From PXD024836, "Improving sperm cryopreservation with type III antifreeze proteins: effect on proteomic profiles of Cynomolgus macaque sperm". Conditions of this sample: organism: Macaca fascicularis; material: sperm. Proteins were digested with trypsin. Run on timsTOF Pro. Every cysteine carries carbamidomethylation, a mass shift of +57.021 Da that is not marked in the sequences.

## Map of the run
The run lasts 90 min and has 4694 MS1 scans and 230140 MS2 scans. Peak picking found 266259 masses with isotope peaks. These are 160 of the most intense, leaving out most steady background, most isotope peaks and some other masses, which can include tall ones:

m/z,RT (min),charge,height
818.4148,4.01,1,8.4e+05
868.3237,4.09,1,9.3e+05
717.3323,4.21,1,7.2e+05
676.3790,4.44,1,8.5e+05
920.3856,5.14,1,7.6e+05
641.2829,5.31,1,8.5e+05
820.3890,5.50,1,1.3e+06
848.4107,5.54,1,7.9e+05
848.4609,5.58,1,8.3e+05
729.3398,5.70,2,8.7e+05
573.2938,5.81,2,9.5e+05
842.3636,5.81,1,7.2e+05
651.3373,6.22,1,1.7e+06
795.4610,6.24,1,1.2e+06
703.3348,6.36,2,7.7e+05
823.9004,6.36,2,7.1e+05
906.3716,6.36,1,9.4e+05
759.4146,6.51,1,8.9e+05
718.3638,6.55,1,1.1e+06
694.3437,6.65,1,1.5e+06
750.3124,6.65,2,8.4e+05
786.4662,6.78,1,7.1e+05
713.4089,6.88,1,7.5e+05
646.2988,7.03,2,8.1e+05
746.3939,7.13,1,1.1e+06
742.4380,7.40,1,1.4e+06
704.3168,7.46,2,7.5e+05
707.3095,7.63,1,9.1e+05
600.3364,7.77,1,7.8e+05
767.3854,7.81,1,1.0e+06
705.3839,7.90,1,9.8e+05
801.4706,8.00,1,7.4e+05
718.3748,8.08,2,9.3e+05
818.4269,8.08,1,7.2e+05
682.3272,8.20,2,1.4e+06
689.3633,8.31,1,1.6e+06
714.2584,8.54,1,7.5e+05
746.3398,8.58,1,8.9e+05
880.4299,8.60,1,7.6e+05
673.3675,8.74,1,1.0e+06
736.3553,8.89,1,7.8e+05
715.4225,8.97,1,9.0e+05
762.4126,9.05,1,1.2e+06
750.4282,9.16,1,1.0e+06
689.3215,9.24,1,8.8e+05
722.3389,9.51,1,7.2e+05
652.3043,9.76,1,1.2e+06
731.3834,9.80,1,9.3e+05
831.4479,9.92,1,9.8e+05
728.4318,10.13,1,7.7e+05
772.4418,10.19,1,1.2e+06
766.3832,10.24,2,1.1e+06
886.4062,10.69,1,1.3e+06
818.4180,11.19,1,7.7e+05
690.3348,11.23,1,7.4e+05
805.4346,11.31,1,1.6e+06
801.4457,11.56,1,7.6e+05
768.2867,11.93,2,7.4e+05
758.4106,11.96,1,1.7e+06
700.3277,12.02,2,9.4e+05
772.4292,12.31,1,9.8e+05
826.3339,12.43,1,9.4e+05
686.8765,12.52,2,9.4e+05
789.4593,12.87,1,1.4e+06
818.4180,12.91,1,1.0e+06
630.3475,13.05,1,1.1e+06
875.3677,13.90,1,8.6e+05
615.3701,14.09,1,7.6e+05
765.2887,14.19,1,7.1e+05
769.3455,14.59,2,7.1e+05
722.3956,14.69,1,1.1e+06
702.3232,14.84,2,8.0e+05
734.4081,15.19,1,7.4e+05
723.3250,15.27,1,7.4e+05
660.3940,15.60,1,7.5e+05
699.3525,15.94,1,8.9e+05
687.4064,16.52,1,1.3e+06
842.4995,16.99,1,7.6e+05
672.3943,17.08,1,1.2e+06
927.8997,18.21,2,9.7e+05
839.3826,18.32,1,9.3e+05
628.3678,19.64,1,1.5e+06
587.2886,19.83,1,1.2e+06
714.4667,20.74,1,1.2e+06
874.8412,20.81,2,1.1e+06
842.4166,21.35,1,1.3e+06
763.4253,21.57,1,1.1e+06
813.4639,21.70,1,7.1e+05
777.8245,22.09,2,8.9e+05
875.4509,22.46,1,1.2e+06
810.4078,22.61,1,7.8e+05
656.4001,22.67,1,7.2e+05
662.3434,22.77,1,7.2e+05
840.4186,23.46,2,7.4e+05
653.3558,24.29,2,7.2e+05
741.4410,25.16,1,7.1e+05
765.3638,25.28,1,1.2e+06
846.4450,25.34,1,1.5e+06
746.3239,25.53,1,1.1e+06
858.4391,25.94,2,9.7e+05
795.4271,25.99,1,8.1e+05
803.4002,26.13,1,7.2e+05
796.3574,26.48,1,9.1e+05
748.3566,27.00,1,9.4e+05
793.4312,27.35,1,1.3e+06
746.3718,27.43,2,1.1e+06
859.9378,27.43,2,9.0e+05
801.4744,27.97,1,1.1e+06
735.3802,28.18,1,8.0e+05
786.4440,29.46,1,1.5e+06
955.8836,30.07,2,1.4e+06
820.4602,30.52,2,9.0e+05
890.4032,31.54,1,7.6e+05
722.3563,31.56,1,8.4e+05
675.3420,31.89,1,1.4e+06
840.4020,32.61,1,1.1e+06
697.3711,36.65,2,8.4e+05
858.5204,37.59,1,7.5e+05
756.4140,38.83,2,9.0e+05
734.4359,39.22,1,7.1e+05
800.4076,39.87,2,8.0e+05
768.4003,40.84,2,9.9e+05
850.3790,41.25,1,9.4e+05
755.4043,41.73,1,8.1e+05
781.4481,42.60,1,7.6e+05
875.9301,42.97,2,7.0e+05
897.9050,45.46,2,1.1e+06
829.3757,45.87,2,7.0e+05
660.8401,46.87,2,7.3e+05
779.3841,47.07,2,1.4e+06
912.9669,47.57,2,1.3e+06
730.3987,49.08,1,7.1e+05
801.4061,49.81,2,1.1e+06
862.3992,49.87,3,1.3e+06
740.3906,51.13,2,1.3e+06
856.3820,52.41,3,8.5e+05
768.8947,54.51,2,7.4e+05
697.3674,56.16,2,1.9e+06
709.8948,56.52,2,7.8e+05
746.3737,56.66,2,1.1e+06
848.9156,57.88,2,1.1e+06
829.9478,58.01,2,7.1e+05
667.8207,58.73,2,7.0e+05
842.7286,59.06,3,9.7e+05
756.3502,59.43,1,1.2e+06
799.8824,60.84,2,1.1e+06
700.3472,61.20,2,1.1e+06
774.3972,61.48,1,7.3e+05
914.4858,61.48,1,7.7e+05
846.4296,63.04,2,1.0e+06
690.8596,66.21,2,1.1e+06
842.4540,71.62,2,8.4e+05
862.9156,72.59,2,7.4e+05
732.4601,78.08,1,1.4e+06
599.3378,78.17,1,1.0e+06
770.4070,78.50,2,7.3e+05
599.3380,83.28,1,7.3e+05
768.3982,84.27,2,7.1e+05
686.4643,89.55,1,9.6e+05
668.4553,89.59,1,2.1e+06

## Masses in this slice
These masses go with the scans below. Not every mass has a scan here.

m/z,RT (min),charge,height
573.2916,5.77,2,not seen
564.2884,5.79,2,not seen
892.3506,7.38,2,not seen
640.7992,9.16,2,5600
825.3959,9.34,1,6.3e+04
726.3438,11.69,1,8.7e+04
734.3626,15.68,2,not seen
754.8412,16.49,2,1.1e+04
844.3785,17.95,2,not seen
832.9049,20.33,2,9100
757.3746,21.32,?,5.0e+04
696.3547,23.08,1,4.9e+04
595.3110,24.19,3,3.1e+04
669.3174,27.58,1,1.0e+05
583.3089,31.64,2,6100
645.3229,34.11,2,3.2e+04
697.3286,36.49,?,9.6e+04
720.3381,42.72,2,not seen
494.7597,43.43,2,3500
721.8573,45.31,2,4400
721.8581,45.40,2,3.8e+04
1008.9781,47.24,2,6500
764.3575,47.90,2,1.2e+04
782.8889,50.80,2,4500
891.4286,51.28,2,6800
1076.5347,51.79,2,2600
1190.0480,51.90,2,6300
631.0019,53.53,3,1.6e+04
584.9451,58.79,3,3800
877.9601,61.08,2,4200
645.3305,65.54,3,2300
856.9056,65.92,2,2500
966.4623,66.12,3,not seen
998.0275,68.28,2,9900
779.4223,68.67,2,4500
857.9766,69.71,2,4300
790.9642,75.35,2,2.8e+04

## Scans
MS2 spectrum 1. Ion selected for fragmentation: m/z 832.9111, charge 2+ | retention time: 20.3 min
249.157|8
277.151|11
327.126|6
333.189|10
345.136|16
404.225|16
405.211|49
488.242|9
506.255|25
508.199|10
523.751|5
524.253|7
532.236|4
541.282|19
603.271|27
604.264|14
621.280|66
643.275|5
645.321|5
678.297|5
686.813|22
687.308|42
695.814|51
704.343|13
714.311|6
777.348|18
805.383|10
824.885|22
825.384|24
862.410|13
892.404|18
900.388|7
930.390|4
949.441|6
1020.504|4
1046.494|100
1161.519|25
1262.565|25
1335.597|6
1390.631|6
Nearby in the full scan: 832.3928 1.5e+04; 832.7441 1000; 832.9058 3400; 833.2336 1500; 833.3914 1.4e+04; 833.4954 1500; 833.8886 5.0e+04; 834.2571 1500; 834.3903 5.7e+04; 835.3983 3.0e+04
Peaks accounted for:
892.404  y8
777.348  y7-H2O
645.321  b6
1020.504  y9
532.236  b5
First choice: MVTEALKPYSSEGPR
Est. probability: 60%

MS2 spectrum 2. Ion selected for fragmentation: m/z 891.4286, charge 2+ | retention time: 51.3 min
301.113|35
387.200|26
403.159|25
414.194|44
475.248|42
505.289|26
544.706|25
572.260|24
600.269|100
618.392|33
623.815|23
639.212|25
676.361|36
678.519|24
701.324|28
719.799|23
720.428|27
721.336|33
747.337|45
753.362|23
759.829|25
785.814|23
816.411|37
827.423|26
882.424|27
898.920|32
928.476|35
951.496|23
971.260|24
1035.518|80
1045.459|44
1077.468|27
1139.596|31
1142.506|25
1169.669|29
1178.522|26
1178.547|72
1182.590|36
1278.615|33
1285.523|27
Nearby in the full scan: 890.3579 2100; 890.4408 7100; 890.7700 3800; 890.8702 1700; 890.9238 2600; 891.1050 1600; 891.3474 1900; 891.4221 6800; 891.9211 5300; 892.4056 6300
Peaks accounted for:
600.269  b5
1035.518  y10
747.337  b6
414.194  b4
1045.459  b9-H2O
1182.590  y11
301.113  b3
882.424  p-H2O^2+
505.289  y5
First choice: GENLWFSTQVDSVATK
Est. probability: 90%

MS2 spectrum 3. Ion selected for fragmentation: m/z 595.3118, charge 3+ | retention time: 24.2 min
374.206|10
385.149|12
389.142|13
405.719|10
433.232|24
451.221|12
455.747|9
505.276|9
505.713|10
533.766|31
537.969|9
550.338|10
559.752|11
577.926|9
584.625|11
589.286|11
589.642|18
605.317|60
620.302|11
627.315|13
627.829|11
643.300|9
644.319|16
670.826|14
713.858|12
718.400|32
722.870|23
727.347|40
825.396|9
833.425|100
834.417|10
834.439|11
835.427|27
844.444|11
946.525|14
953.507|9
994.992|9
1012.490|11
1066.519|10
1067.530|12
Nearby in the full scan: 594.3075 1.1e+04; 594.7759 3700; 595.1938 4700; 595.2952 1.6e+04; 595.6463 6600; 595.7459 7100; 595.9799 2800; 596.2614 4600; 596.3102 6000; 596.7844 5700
Peaks accounted for:
833.425  y8
605.317  y6
718.400  y7
533.766  b9^2+
835.427  y15-NH3^2+
433.232  y4
722.870  y13^2+
589.642  p-NH3^3+
389.142  internal CLD
1067.530  b9 13C
713.858  y13-H2O^2+
1066.519  b9
First choice: PNKPLQCLDITATGQK
Est. probability: 90%

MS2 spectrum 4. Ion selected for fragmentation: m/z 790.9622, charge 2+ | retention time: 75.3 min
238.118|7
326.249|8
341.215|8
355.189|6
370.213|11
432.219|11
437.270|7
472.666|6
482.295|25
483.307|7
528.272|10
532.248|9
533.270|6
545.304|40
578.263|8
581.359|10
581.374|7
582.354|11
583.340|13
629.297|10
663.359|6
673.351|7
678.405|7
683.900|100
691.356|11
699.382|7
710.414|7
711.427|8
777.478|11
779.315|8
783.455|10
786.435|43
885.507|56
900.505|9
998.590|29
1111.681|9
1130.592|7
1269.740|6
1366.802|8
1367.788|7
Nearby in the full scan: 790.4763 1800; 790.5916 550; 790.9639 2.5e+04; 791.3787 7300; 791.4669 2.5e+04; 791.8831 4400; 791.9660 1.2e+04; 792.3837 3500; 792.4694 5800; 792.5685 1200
Peaks accounted for:
683.900  y12^2+
885.507  y7
786.435  y6
545.304  y4
998.590  y8
482.295  internal PSALL
583.340  b6
777.478  b8-H2O
432.219  y3
581.359  internal PSALLV
528.272  y4-NH3
1111.681  y9
1366.802  y12
341.215  internal LVQ
678.405  b7-H2O
1269.740  y11
First choice: TIPSALLVQLIQER
Est. probability: 99%

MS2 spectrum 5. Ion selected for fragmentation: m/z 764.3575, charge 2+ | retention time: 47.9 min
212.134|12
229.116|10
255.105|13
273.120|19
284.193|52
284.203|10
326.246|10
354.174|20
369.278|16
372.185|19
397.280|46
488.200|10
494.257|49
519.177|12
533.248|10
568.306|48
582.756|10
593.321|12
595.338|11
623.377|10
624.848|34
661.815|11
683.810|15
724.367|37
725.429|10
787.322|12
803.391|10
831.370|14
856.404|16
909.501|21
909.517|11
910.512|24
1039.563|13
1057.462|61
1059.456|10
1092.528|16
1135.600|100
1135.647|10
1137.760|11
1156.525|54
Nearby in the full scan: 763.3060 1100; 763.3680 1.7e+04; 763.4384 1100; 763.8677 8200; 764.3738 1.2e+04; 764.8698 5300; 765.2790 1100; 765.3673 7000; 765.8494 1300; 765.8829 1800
Peaks accounted for:
1057.462  y9
1156.525  y10
494.257  y4
724.367  y6
354.174  b4-H2O
273.120  b3
372.185  b4
1092.528  y10-CH4SO
255.105  b3-H2O
593.321  y5
787.322  b8-NH3
First choice: ANSVVSDMMVSIM(+15.99)K
Est. probability: 90%

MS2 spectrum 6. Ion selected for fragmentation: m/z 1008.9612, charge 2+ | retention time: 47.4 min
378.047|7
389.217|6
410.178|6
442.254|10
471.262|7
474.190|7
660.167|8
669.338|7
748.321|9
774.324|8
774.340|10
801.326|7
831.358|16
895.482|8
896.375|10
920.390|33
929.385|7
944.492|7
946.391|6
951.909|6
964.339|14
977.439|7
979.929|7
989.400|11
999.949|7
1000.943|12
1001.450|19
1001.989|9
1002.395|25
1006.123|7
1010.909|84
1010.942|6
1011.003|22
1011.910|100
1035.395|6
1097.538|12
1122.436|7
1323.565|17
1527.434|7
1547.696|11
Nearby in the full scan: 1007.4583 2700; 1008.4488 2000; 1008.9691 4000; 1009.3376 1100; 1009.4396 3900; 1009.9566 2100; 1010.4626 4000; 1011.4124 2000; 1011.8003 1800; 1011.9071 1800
Peaks accounted for:
920.390  y7
831.358  y14^2+
1097.538  b10
1547.696  y13
774.340  y13^2+
895.482  b8
999.949  p-H2O^2+
1122.436  y9
1035.395  y8
First choice: ILENPQSLSDPNNYHEF
Est. probability: 75%

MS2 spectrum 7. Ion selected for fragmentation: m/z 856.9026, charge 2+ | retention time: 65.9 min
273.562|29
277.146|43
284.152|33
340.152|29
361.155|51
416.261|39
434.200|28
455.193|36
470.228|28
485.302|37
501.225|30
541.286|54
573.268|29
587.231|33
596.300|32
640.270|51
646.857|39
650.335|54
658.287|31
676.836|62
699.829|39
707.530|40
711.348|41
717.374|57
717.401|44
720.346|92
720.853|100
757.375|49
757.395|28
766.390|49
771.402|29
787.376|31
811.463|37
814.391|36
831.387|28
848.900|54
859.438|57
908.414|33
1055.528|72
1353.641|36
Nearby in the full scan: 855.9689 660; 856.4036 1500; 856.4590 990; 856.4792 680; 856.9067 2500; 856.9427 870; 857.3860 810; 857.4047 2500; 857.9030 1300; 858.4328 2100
Peaks accounted for:
720.853  y13^2+ 13C
720.346  y13^2+
1055.528  y9
676.836  y12^2+
640.270  b6-H2O
361.155  b3
711.348  y13-H2O^2+
814.391  y6
658.287  b6
First choice: ICSPEAGLAEYLFDK
Est. probability: 90%

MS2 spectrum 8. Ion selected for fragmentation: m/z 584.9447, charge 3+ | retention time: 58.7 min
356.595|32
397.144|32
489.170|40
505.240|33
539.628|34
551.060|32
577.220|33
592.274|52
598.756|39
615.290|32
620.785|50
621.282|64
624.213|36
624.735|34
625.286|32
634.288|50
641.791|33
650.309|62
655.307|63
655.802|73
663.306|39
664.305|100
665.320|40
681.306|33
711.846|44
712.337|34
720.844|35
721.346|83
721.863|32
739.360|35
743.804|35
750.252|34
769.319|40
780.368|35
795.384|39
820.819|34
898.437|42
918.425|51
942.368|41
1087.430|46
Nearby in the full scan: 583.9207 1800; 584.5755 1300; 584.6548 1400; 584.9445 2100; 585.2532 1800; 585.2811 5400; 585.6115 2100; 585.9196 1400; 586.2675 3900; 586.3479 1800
Peaks accounted for:
664.305  b12^2+
655.802  b12-NH3^2+
621.282  b11^2+ 13C
655.307  b12-H2O^2+
592.274  b10^2+
918.425  b8
620.785  b11^2+
711.846  b13-H2O^2+
663.306  y11^2+
720.844  b13^2+
712.337  b13-NH3^2+
First choice: LKGEMMDLQHGSLFF
Est. probability: 55%

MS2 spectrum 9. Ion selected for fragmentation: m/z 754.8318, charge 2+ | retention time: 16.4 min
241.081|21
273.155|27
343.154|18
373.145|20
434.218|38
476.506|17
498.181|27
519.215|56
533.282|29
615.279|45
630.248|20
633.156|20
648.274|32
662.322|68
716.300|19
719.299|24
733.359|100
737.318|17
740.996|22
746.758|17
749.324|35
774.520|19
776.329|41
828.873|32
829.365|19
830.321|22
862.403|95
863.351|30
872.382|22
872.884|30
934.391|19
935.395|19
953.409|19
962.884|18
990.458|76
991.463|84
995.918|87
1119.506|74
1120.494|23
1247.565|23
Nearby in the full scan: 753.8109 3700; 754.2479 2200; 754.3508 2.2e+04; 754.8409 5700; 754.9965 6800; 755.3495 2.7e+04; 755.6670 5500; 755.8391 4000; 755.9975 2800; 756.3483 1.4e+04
Peaks accounted for:
733.359  y6
862.403  y7
991.463  y8 13C
990.458  y8
1119.506  y9
662.322  y5
519.215  b4
615.279  y10-H2O^2+
434.218  y3
533.282  y4
1247.565  y10
830.321  b7-NH3
373.145  b3-NH3
630.248  b5-NH3
First choice: FNQEQEAEVMQR
Est. probability: 99%

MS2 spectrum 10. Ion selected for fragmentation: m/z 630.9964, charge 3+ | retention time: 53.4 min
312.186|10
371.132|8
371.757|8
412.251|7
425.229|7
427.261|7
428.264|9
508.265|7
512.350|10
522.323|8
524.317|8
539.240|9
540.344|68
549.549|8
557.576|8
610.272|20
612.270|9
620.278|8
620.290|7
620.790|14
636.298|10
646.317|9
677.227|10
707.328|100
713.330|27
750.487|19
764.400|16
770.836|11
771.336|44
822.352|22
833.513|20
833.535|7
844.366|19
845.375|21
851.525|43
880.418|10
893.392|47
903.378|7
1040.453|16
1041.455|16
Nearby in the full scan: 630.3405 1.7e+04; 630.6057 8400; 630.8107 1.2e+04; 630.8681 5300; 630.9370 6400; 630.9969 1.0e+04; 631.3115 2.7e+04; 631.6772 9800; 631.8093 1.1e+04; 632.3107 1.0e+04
Peaks accounted for:
707.328  y6
540.344  b5
893.392  y8
851.525  b8
822.352  y7
833.513  b8-H2O
610.272  y5
1041.455  y9 13C
1040.453  y9
312.186  internal PLT
512.350  a5
539.240  y4
427.261  b4
412.251  internal QGLL
First choice: KQGLLPLTFADPADYNK
Est. probability: 99%

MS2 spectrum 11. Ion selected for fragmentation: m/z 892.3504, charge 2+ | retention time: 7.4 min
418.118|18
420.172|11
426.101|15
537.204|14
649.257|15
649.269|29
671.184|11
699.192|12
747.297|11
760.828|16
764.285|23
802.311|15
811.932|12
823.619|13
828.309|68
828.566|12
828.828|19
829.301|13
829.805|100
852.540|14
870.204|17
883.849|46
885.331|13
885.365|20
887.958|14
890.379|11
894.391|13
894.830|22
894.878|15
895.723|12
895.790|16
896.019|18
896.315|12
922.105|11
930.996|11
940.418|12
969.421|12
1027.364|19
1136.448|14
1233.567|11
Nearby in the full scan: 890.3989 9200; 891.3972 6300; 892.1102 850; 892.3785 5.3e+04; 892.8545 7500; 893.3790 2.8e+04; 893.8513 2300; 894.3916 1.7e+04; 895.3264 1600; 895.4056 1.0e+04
Peaks accounted for:
828.309  y13^2+
883.849  p-NH3^2+
649.269  y5
764.285  y6
First choice: KPPNYCEMDGQCER
Est. probability: 60%

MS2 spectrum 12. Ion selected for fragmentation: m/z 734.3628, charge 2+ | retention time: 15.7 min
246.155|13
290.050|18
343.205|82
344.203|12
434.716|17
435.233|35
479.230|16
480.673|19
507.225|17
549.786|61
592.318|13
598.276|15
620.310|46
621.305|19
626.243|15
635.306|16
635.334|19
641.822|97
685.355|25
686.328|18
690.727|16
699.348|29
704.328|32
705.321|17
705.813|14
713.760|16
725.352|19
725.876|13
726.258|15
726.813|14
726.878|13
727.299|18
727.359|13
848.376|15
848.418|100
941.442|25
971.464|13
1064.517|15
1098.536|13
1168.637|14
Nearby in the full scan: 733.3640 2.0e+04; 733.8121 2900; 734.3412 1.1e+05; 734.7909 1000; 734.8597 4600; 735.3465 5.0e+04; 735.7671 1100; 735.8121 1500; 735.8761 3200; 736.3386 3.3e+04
Peaks accounted for:
848.418  y7
641.822  y11^2+
343.205  y3
549.786  y9^2+
620.310  b6
435.233  internal PSHI
685.355  y6
725.352  p-H2O^2+
507.225  b5
479.230  a5
246.155  y2
592.318  a6
First choice: ANPSHIYNIDPAR
Est. probability: 99%

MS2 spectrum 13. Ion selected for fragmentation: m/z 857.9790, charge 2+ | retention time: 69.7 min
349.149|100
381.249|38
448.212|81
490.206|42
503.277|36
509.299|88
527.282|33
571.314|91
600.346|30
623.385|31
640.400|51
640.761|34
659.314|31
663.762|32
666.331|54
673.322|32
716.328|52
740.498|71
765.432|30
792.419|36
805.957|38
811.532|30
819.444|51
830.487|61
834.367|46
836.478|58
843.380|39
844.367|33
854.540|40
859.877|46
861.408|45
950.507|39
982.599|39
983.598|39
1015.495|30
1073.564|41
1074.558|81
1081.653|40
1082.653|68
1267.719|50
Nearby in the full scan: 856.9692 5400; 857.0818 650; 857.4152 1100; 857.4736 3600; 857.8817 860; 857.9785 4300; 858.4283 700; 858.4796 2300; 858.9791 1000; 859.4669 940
Peaks accounted for:
349.149  b3
448.212  b4
740.498  y6
716.328  b6-NH3
1267.719  y10
861.408  b7
854.540  y7
1081.653  y9
983.598  y8 13C
982.599  y8
765.432  y12^2+
First choice: NAYVWVQNPLK(+43.01)VLK
Est. probability: 50%
Runners-up: NAYVWVQNPLKVLK(+43.01) (35%)

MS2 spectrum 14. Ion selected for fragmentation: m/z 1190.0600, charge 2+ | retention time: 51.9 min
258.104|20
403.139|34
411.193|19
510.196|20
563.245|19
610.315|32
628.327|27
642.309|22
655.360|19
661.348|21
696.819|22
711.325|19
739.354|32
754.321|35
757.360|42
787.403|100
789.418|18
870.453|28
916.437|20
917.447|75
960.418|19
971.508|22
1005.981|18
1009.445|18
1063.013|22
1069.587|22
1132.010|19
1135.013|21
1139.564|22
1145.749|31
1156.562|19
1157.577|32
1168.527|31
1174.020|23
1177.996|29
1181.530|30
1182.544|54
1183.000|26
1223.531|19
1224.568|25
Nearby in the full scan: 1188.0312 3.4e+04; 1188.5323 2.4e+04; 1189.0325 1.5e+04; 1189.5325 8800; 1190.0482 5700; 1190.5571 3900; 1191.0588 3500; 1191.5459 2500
Peaks accounted for:
787.403  y7
757.360  b7
739.354  b7-H2O
610.315  b6-H2O
1181.530  p-NH3^2+
870.453  b8
628.327  b6
1139.564  b11-NH3
971.508  b9
916.437  y8
258.104  b2
411.193  internal PANQ
1156.562  b11
1223.531  y10
First choice: EQLSVAEITNACFEPANQMVK
Est. probability: 80%

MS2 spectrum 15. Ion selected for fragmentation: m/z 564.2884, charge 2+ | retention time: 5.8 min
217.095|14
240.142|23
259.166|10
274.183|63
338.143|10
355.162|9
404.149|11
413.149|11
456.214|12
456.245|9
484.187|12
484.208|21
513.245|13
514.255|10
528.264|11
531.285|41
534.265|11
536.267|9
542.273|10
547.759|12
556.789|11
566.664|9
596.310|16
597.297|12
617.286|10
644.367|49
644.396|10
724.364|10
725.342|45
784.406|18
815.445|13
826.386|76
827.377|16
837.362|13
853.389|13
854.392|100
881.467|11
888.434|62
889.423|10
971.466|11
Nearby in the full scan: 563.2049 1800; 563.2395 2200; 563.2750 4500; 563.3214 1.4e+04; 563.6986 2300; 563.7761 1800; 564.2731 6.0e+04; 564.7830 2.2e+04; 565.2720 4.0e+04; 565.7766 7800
Peaks accounted for:
854.392  b7
274.183  y2
888.434  y7
644.367  y5
725.342  b6
531.285  y4
240.142  b2
484.208  b4
837.362  b7-NH3
456.214  a4
597.297  b5
338.143  b3-NH3
514.255  y4-NH3
355.162  b3
First choice: T(-18.01)RDEIQEVR
Est. probability: 90%

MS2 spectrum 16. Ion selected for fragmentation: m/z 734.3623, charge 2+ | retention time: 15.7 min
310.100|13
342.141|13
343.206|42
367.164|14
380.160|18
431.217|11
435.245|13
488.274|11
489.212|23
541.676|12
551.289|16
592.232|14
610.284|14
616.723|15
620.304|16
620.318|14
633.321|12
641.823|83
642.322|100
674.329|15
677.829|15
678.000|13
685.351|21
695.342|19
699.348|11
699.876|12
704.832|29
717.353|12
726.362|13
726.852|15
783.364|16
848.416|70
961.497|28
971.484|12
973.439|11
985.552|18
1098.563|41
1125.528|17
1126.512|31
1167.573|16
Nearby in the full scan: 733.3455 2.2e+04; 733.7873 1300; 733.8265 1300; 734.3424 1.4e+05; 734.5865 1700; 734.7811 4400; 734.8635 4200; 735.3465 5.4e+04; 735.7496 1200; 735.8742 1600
Same precursor as scan 12 and at about the same time. The peaks in common include scan 12's b6, y3, y6, y7 and y11^2+.
Peaks accounted for:
642.322  y11^2+ 13C
641.823  y11^2+
848.416  y7
343.206  y3
1098.563  y9
961.497  y8
489.212  b5-H2O
685.351  y6
1125.528  b10
1167.573  y10-H2O
783.364  b7
620.318  b6
633.321  y11-NH3^2+
First choice: ANPSHIYNIDPAR
Est. probability: 99%

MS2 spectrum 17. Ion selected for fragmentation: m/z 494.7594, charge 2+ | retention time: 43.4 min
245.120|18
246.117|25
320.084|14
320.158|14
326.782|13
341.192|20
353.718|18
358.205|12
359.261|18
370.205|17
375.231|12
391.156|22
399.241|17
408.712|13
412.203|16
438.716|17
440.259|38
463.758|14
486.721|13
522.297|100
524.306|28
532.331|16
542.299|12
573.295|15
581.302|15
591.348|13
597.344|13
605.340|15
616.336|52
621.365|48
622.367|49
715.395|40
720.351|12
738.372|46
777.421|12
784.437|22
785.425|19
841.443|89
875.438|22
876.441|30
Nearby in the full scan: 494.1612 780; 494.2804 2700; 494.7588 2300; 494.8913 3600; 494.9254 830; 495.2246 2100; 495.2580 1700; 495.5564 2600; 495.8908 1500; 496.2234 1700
Peaks accounted for:
522.297  y4
841.443  y7
621.365  y5
245.120  y2-NH3
320.158  internal GYV
358.205  y3-NH3
375.231  y3
First choice: FGYVFLSR
Est. probability: 99%

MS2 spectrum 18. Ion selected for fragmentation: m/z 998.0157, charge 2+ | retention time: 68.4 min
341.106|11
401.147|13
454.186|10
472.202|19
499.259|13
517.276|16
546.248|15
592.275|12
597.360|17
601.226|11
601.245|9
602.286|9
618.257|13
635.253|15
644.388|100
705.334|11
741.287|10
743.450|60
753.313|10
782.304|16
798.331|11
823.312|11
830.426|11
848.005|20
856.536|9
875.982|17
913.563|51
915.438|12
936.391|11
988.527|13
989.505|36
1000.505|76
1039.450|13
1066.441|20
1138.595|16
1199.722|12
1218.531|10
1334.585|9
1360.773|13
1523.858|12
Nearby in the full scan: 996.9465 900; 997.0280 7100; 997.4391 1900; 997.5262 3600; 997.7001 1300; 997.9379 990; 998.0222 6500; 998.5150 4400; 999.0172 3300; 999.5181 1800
Peaks accounted for:
644.388  y6
743.450  y7
913.563  y9
989.505  p-NH3^2+
472.202  b4
875.982  y16^2+
635.253  b5
1360.773  y13
1523.858  y14
341.106  b3-H2O
798.331  b6
454.186  b4-H2O
856.536  y8
First choice: EDNLYYGNLGIVPSSIIK
Est. probability: 90%

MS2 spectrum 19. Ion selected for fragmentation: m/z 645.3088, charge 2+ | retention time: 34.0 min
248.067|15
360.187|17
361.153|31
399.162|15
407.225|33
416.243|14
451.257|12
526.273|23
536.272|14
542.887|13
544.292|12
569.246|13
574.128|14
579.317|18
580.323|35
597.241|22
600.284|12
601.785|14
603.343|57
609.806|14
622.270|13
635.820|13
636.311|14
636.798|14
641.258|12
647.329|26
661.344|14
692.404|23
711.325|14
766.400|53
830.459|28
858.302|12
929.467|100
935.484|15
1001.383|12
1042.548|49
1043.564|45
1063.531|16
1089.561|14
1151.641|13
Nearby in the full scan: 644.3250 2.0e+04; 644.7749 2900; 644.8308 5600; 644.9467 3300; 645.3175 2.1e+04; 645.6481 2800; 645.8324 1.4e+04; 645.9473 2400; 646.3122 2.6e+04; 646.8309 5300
Peaks accounted for:
929.467  y7
603.343  y5
766.400  y6
1042.548  y8
407.225  y3
361.153  b3
360.187  internal YPV
248.067  b2
636.798  p-NH3^2+
601.785  y9^2+
First choice: SCLYYPVYPK
Est. probability: 99%

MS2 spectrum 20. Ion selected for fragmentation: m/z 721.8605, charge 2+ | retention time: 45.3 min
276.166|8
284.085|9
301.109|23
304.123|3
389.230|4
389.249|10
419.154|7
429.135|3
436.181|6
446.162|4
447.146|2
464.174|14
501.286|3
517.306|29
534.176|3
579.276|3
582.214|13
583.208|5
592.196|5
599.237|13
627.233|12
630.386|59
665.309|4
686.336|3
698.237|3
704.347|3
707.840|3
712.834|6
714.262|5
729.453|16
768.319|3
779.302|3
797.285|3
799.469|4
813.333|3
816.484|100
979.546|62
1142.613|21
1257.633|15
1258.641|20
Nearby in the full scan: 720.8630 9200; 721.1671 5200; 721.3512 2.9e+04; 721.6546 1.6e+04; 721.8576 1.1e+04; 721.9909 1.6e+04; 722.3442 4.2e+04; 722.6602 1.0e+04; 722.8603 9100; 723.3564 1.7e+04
Peaks accounted for:
816.484  y7
979.546  y8
630.386  y5
517.306  y4
301.109  b3
1142.613  y9
1258.641  y10 13C
729.453  y6
1257.633  y10
464.174  b4
599.237  a5
627.233  b5
389.249  y3
284.085  b3-NH3
276.166  y2
436.181  a4
714.262  b6
799.469  y7-NH3
446.162  b4-H2O
813.333  b7
447.146  b4-NH3
First choice: GQDYYSVLQITR
Est. probability: 99%

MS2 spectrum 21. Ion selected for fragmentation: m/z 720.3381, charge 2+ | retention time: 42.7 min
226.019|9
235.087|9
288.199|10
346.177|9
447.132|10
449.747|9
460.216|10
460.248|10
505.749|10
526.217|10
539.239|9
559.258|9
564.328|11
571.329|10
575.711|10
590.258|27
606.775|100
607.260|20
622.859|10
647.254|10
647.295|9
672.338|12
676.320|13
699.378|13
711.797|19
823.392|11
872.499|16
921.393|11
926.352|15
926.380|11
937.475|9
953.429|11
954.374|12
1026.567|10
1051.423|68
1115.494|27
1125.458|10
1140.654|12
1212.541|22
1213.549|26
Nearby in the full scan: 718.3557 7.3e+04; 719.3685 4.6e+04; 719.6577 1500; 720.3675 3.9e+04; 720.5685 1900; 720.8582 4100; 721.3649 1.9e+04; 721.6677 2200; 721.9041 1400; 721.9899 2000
Peaks accounted for:
606.775  y10^2+
1115.494  y9
1213.549  y10 13C
1212.541  y10
676.320  y6
823.392  y7
460.248  y4
288.199  y2
First choice: NIPYEFTDGDLR
Est. probability: 99%

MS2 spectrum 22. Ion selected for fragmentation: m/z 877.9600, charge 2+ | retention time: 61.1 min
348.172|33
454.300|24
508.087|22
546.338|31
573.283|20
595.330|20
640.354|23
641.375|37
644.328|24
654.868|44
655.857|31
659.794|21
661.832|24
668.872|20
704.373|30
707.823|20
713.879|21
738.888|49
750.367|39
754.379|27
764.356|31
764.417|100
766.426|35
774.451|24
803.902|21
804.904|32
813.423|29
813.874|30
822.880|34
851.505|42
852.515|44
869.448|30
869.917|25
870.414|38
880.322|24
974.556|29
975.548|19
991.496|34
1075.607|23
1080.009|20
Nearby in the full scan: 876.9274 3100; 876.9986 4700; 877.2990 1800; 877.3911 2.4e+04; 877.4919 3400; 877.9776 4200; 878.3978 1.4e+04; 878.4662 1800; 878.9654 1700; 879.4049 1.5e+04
Peaks accounted for:
764.417  b7
738.888  b15-H2O^2+
991.496  y10
348.172  y3
546.338  b5-H2O
704.373  b14^2+
869.448  p-NH3^2+
974.556  b9
1075.607  b10
595.330  b12^2+
668.872  b13^2+
First choice: LLISHEAPLTGGFASEI
Est. probability: 75%

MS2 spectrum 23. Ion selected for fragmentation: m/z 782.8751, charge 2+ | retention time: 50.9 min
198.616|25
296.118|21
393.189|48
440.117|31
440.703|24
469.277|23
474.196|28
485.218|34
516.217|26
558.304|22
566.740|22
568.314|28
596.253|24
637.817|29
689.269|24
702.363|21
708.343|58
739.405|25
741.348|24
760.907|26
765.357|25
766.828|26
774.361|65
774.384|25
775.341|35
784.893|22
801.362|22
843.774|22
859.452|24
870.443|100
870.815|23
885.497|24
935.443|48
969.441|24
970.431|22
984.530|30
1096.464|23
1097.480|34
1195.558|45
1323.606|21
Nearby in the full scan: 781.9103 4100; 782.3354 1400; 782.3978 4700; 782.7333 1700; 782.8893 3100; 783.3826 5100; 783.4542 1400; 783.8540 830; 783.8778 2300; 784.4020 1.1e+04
Peaks accounted for:
774.361  p-NH3^2+
708.343  y6
393.189  y3
1195.558  y10
469.277  b4
970.431  b8-H2O
1323.606  y11
First choice: LQQVEQMMLASMR
Est. probability: 50%

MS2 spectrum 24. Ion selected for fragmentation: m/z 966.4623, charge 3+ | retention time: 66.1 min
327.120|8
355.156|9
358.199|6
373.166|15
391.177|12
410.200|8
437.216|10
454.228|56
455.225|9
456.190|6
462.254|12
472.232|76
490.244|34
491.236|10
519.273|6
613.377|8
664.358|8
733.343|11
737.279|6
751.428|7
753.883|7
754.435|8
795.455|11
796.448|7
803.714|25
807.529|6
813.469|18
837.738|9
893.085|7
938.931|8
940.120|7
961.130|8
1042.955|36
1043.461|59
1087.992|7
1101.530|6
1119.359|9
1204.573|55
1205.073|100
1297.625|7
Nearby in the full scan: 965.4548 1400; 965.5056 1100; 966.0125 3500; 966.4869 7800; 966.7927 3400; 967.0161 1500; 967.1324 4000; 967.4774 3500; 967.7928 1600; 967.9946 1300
Peaks accounted for:
1205.073  y22^2+ 13C
472.232  b5-H2O
1043.461  y19^2+ 13C
1204.573  y22^2+
1042.955  y19^2+
490.244  b5
813.469  b8
373.166  b4-H2O
462.254  a5
391.177  b4
795.455  b8-H2O
1297.625  y24^2+
519.273  y5
First choice: TTTSVPLLPNN(+0.98)CPLDVSHAICSIGDSK
Est. probability: 30%
Runners-up: TTTSVPLLPN(+0.98)NCPLDVSHAICSIGDSK (20%)

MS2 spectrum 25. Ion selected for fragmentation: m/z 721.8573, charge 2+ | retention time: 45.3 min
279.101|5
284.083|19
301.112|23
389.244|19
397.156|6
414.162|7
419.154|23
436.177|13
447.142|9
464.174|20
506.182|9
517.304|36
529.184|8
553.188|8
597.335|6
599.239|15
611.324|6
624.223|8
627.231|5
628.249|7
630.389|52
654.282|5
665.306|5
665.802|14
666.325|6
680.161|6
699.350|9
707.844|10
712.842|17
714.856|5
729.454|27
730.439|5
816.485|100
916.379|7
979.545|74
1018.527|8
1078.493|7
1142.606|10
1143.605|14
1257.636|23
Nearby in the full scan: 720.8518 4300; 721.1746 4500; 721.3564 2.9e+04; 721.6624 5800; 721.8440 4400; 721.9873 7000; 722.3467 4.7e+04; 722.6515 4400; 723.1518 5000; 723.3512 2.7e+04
The same precursor as scan 20 and at about the same time. Shared peaks include that scan's y3, y4, y5, y6, y7, y8, y9 and y10.
Peaks accounted for:
816.485  y7
979.545  y8
630.389  y5
517.304  y4
729.454  y6
1257.636  y10
301.112  b3
464.174  b4
389.244  y3
284.083  b3-NH3
599.239  a5
1143.605  y9 13C
436.177  a4
1142.606  y9
447.142  b4-NH3
529.184  internal DYYS
414.162  internal YYS
627.231  b5
First choice: GQDYYSVLQITR
Est. probability: 99%

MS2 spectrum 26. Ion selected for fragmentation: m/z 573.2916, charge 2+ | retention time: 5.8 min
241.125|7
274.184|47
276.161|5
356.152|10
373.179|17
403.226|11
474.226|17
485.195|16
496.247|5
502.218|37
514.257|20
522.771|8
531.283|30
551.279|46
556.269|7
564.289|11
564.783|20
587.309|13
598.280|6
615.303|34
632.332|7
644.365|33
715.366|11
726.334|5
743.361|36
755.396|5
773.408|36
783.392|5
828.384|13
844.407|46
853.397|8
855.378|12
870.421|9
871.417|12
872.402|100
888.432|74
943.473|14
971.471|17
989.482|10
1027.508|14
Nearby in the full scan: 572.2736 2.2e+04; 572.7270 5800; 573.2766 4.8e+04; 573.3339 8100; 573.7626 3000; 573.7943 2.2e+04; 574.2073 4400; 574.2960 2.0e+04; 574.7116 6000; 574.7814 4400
Against scan 15, this peptide measures about 18.01 Da heavier. Shared peaks include that scan's y2, y4, y5 and y7. Shifted by that mass: that scan's b3 to 373.179, b4 to 502.218, b5 to 615.303, b6 to 743.361, b7 to 872.402.
Peaks accounted for:
872.402  b7
888.432  y7
274.184  y2
844.407  a7
502.218  b4
773.408  y6
743.361  b6
615.303  b5
644.365  y5
531.283  y4
514.257  y4-NH3
564.783  p-NH3^2+
971.471  b8
474.226  a4
373.179  b3
485.195  b4-NH3
1027.508  y8-NH3
943.473  a8
587.309  a5
855.378  b7-NH3
564.289  p-H2O^2+
715.366  a6
403.226  y3
356.152  b3-NH3
870.421  y7-H2O
522.771  y8^2+
241.125  b2-NH3
598.280  b5-NH3
755.396  y6-H2O
726.334  b6-NH3
First choice: TRDEIQEVR
Est. probability: 99%

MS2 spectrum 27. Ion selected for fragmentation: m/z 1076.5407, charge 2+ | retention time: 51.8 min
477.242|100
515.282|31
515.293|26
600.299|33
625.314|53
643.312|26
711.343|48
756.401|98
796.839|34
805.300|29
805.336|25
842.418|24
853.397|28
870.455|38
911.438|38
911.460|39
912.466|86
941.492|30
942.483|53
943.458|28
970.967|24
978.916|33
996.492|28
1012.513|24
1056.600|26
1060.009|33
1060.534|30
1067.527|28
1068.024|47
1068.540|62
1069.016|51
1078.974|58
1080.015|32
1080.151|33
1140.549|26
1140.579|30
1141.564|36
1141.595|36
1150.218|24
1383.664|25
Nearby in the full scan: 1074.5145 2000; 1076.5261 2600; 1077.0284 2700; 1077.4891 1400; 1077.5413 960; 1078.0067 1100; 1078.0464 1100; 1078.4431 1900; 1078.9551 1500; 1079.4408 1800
Peaks accounted for:
477.242  y4
756.401  b7
625.314  b6-H2O
711.343  y6
1068.024  p-NH3^2+
911.460  y8
870.455  b8
911.438  y17-NH3^2+
941.492  b9
1140.579  b11
1067.527  p-H2O^2+
1140.549  y10
643.312  b6
1012.513  b10
First choice: VLTAEELNAAQTSIAYGCIK
Est. probability: 90%

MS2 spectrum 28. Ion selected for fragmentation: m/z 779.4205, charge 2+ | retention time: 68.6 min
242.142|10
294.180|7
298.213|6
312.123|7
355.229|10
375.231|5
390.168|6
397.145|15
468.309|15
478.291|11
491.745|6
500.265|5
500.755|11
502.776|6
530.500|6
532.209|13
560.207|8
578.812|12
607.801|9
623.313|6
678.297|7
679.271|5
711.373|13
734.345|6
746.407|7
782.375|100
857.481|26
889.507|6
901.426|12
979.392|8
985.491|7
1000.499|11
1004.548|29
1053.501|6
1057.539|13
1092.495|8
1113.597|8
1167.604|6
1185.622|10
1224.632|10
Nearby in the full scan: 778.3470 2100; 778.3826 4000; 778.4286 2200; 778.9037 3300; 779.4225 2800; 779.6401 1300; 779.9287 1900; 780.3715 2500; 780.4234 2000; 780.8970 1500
Peaks accounted for:
901.426  b9
1000.499  b10
500.755  b10^2+
1113.597  b11
1167.604  b12-NH3
491.745  b10-H2O^2+
First choice: KPPTFGDASVIALEL
Est. probability: 50%

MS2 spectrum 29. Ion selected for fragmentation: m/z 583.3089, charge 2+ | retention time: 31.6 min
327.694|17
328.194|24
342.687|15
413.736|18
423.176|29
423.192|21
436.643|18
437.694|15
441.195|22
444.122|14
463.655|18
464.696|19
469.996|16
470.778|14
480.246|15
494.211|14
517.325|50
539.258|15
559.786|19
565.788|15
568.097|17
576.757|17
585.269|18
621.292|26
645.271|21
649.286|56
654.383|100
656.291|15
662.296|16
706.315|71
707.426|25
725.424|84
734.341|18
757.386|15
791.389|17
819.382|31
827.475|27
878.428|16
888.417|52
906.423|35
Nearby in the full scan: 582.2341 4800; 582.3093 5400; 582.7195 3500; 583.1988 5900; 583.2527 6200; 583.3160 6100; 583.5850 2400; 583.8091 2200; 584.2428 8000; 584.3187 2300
Peaks accounted for:
654.383  y6
725.424  y7
706.315  b7
649.286  b6
888.417  b9-H2O
517.325  y5
906.423  b9
819.382  b8
621.292  a6
707.426  y7-H2O
441.195  b4
423.192  b4-H2O
413.736  y8^2+
791.389  a8
327.694  y6^2+
878.428  a9
494.211  b5-H2O
First choice: (-17.03)-QDLTAHGISIK
Est. probability: 99%

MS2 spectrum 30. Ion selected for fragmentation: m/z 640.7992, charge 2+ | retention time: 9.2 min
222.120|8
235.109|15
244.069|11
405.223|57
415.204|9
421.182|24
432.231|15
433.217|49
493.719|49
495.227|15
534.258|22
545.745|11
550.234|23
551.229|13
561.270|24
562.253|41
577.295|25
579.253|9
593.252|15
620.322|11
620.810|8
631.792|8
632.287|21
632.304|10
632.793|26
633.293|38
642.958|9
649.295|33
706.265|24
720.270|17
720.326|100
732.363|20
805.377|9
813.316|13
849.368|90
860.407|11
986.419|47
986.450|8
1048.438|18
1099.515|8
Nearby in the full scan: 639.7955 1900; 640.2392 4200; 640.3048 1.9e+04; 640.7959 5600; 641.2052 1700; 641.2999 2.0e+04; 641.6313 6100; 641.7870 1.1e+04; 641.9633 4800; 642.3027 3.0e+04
Peaks accounted for: no ion series assigned
First choice: unknown

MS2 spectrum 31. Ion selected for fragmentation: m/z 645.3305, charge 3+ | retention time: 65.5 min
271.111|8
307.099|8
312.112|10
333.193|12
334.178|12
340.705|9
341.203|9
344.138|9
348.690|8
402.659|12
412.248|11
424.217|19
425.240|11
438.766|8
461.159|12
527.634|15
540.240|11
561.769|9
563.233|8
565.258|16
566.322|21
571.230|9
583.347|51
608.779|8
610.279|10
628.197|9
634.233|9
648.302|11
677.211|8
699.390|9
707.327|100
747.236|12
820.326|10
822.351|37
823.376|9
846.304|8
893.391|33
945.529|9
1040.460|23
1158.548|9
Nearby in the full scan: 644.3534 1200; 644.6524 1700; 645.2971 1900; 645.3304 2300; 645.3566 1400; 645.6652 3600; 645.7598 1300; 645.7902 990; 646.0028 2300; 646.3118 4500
Compared with scan 10, the neutral mass is about 43.00 Da heavier. Recurring here: scan 10's y5, y6, y7, y8 and y9. Shifted by that mass: that scan's b5 to 583.347.
Peaks accounted for:
707.327  y6
583.347  b5
822.351  y7
893.391  y8
1040.460  y9
566.322  b5-NH3
424.217  y3
610.279  y5
340.705  b6^2+
438.766  b8-H2O^2+
First choice: K(+43.01)QGLLPLTFADPADYNK
Est. probability: 75%
Runners-up: (+43.01)-KQGLLPLTFADPADYNK (10%)

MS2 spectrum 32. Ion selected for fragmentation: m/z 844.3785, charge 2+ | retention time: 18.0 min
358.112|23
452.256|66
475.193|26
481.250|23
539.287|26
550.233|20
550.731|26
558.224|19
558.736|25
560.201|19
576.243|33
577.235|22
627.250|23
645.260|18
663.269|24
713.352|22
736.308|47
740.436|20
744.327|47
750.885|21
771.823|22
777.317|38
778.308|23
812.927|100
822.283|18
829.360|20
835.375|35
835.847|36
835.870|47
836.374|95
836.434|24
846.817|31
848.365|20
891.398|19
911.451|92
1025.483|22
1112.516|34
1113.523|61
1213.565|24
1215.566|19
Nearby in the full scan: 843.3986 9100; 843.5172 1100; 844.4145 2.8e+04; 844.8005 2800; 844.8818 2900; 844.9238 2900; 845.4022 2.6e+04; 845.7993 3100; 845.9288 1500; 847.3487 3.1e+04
Peaks accounted for:
911.451  y9
452.256  y4
744.327  y14^2+
835.870  p-NH3^2+
777.317  b7
835.375  p-H2O^2+
1112.516  y11
576.243  b5
475.193  b4
539.287  y5
1213.565  y12
663.269  b6
713.352  y7
1025.483  y10
558.224  b5-H2O
645.260  b6-H2O
First choice: SLCNTSNPTSSSPAHK
Est. probability: 99%

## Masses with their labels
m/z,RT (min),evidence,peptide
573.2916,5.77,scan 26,TRDEIQEVR
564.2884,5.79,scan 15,T(-18.01)RDEIQEVR
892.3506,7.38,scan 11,KPPNYCEMDGQCER (uncertain)
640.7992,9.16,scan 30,unknown
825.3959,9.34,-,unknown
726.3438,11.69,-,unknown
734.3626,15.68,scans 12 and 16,ANPSHIYNIDPAR
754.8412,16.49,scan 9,FNQEQEAEVMQR
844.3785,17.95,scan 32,SLCNTSNPTSSSPAHK
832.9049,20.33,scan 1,MVTEALKPYSSEGPR (uncertain)
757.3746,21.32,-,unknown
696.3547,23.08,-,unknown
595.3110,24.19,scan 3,PNKPLQCLDITATGQK
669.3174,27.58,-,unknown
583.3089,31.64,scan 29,(-17.03)-QDLTAHGISIK
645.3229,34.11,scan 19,SCLYYPVYPK
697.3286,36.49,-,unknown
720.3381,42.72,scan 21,NIPYEFTDGDLR
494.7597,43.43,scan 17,FGYVFLSR
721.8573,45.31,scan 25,GQDYYSVLQITR
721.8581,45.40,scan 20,GQDYYSVLQITR
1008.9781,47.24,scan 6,ILENPQSLSDPNNYHEF (uncertain)
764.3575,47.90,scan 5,ANSVVSDMMVSIM(+15.99)K
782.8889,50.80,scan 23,LQQVEQMMLASMR (only a guess)
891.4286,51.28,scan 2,GENLWFSTQVDSVATK
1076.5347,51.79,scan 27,VLTAEELNAAQTSIAYGCIK
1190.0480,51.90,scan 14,EQLSVAEITNACFEPANQMVK (uncertain)
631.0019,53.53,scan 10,KQGLLPLTFADPADYNK
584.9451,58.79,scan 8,LKGEMMDLQHGSLFF (uncertain)
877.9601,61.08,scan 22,LLISHEAPLTGGFASEI (uncertain)
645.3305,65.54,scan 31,K(+43.01)QGLLPLTFADPADYNK (site uncertain)
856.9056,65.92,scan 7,ICSPEAGLAEYLFDK
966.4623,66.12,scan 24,TTTSVPLLPNN(+0.98)CPLDVSHAICSIGDSK (only a guess)
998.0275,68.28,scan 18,EDNLYYGNLGIVPSSIIK
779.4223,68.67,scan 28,KPPTFGDASVIALEL (only a guess)
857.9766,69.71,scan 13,NAYVWVQNPLK(+43.01)VLK (site uncertain)
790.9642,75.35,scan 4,TIPSALLVQLIQER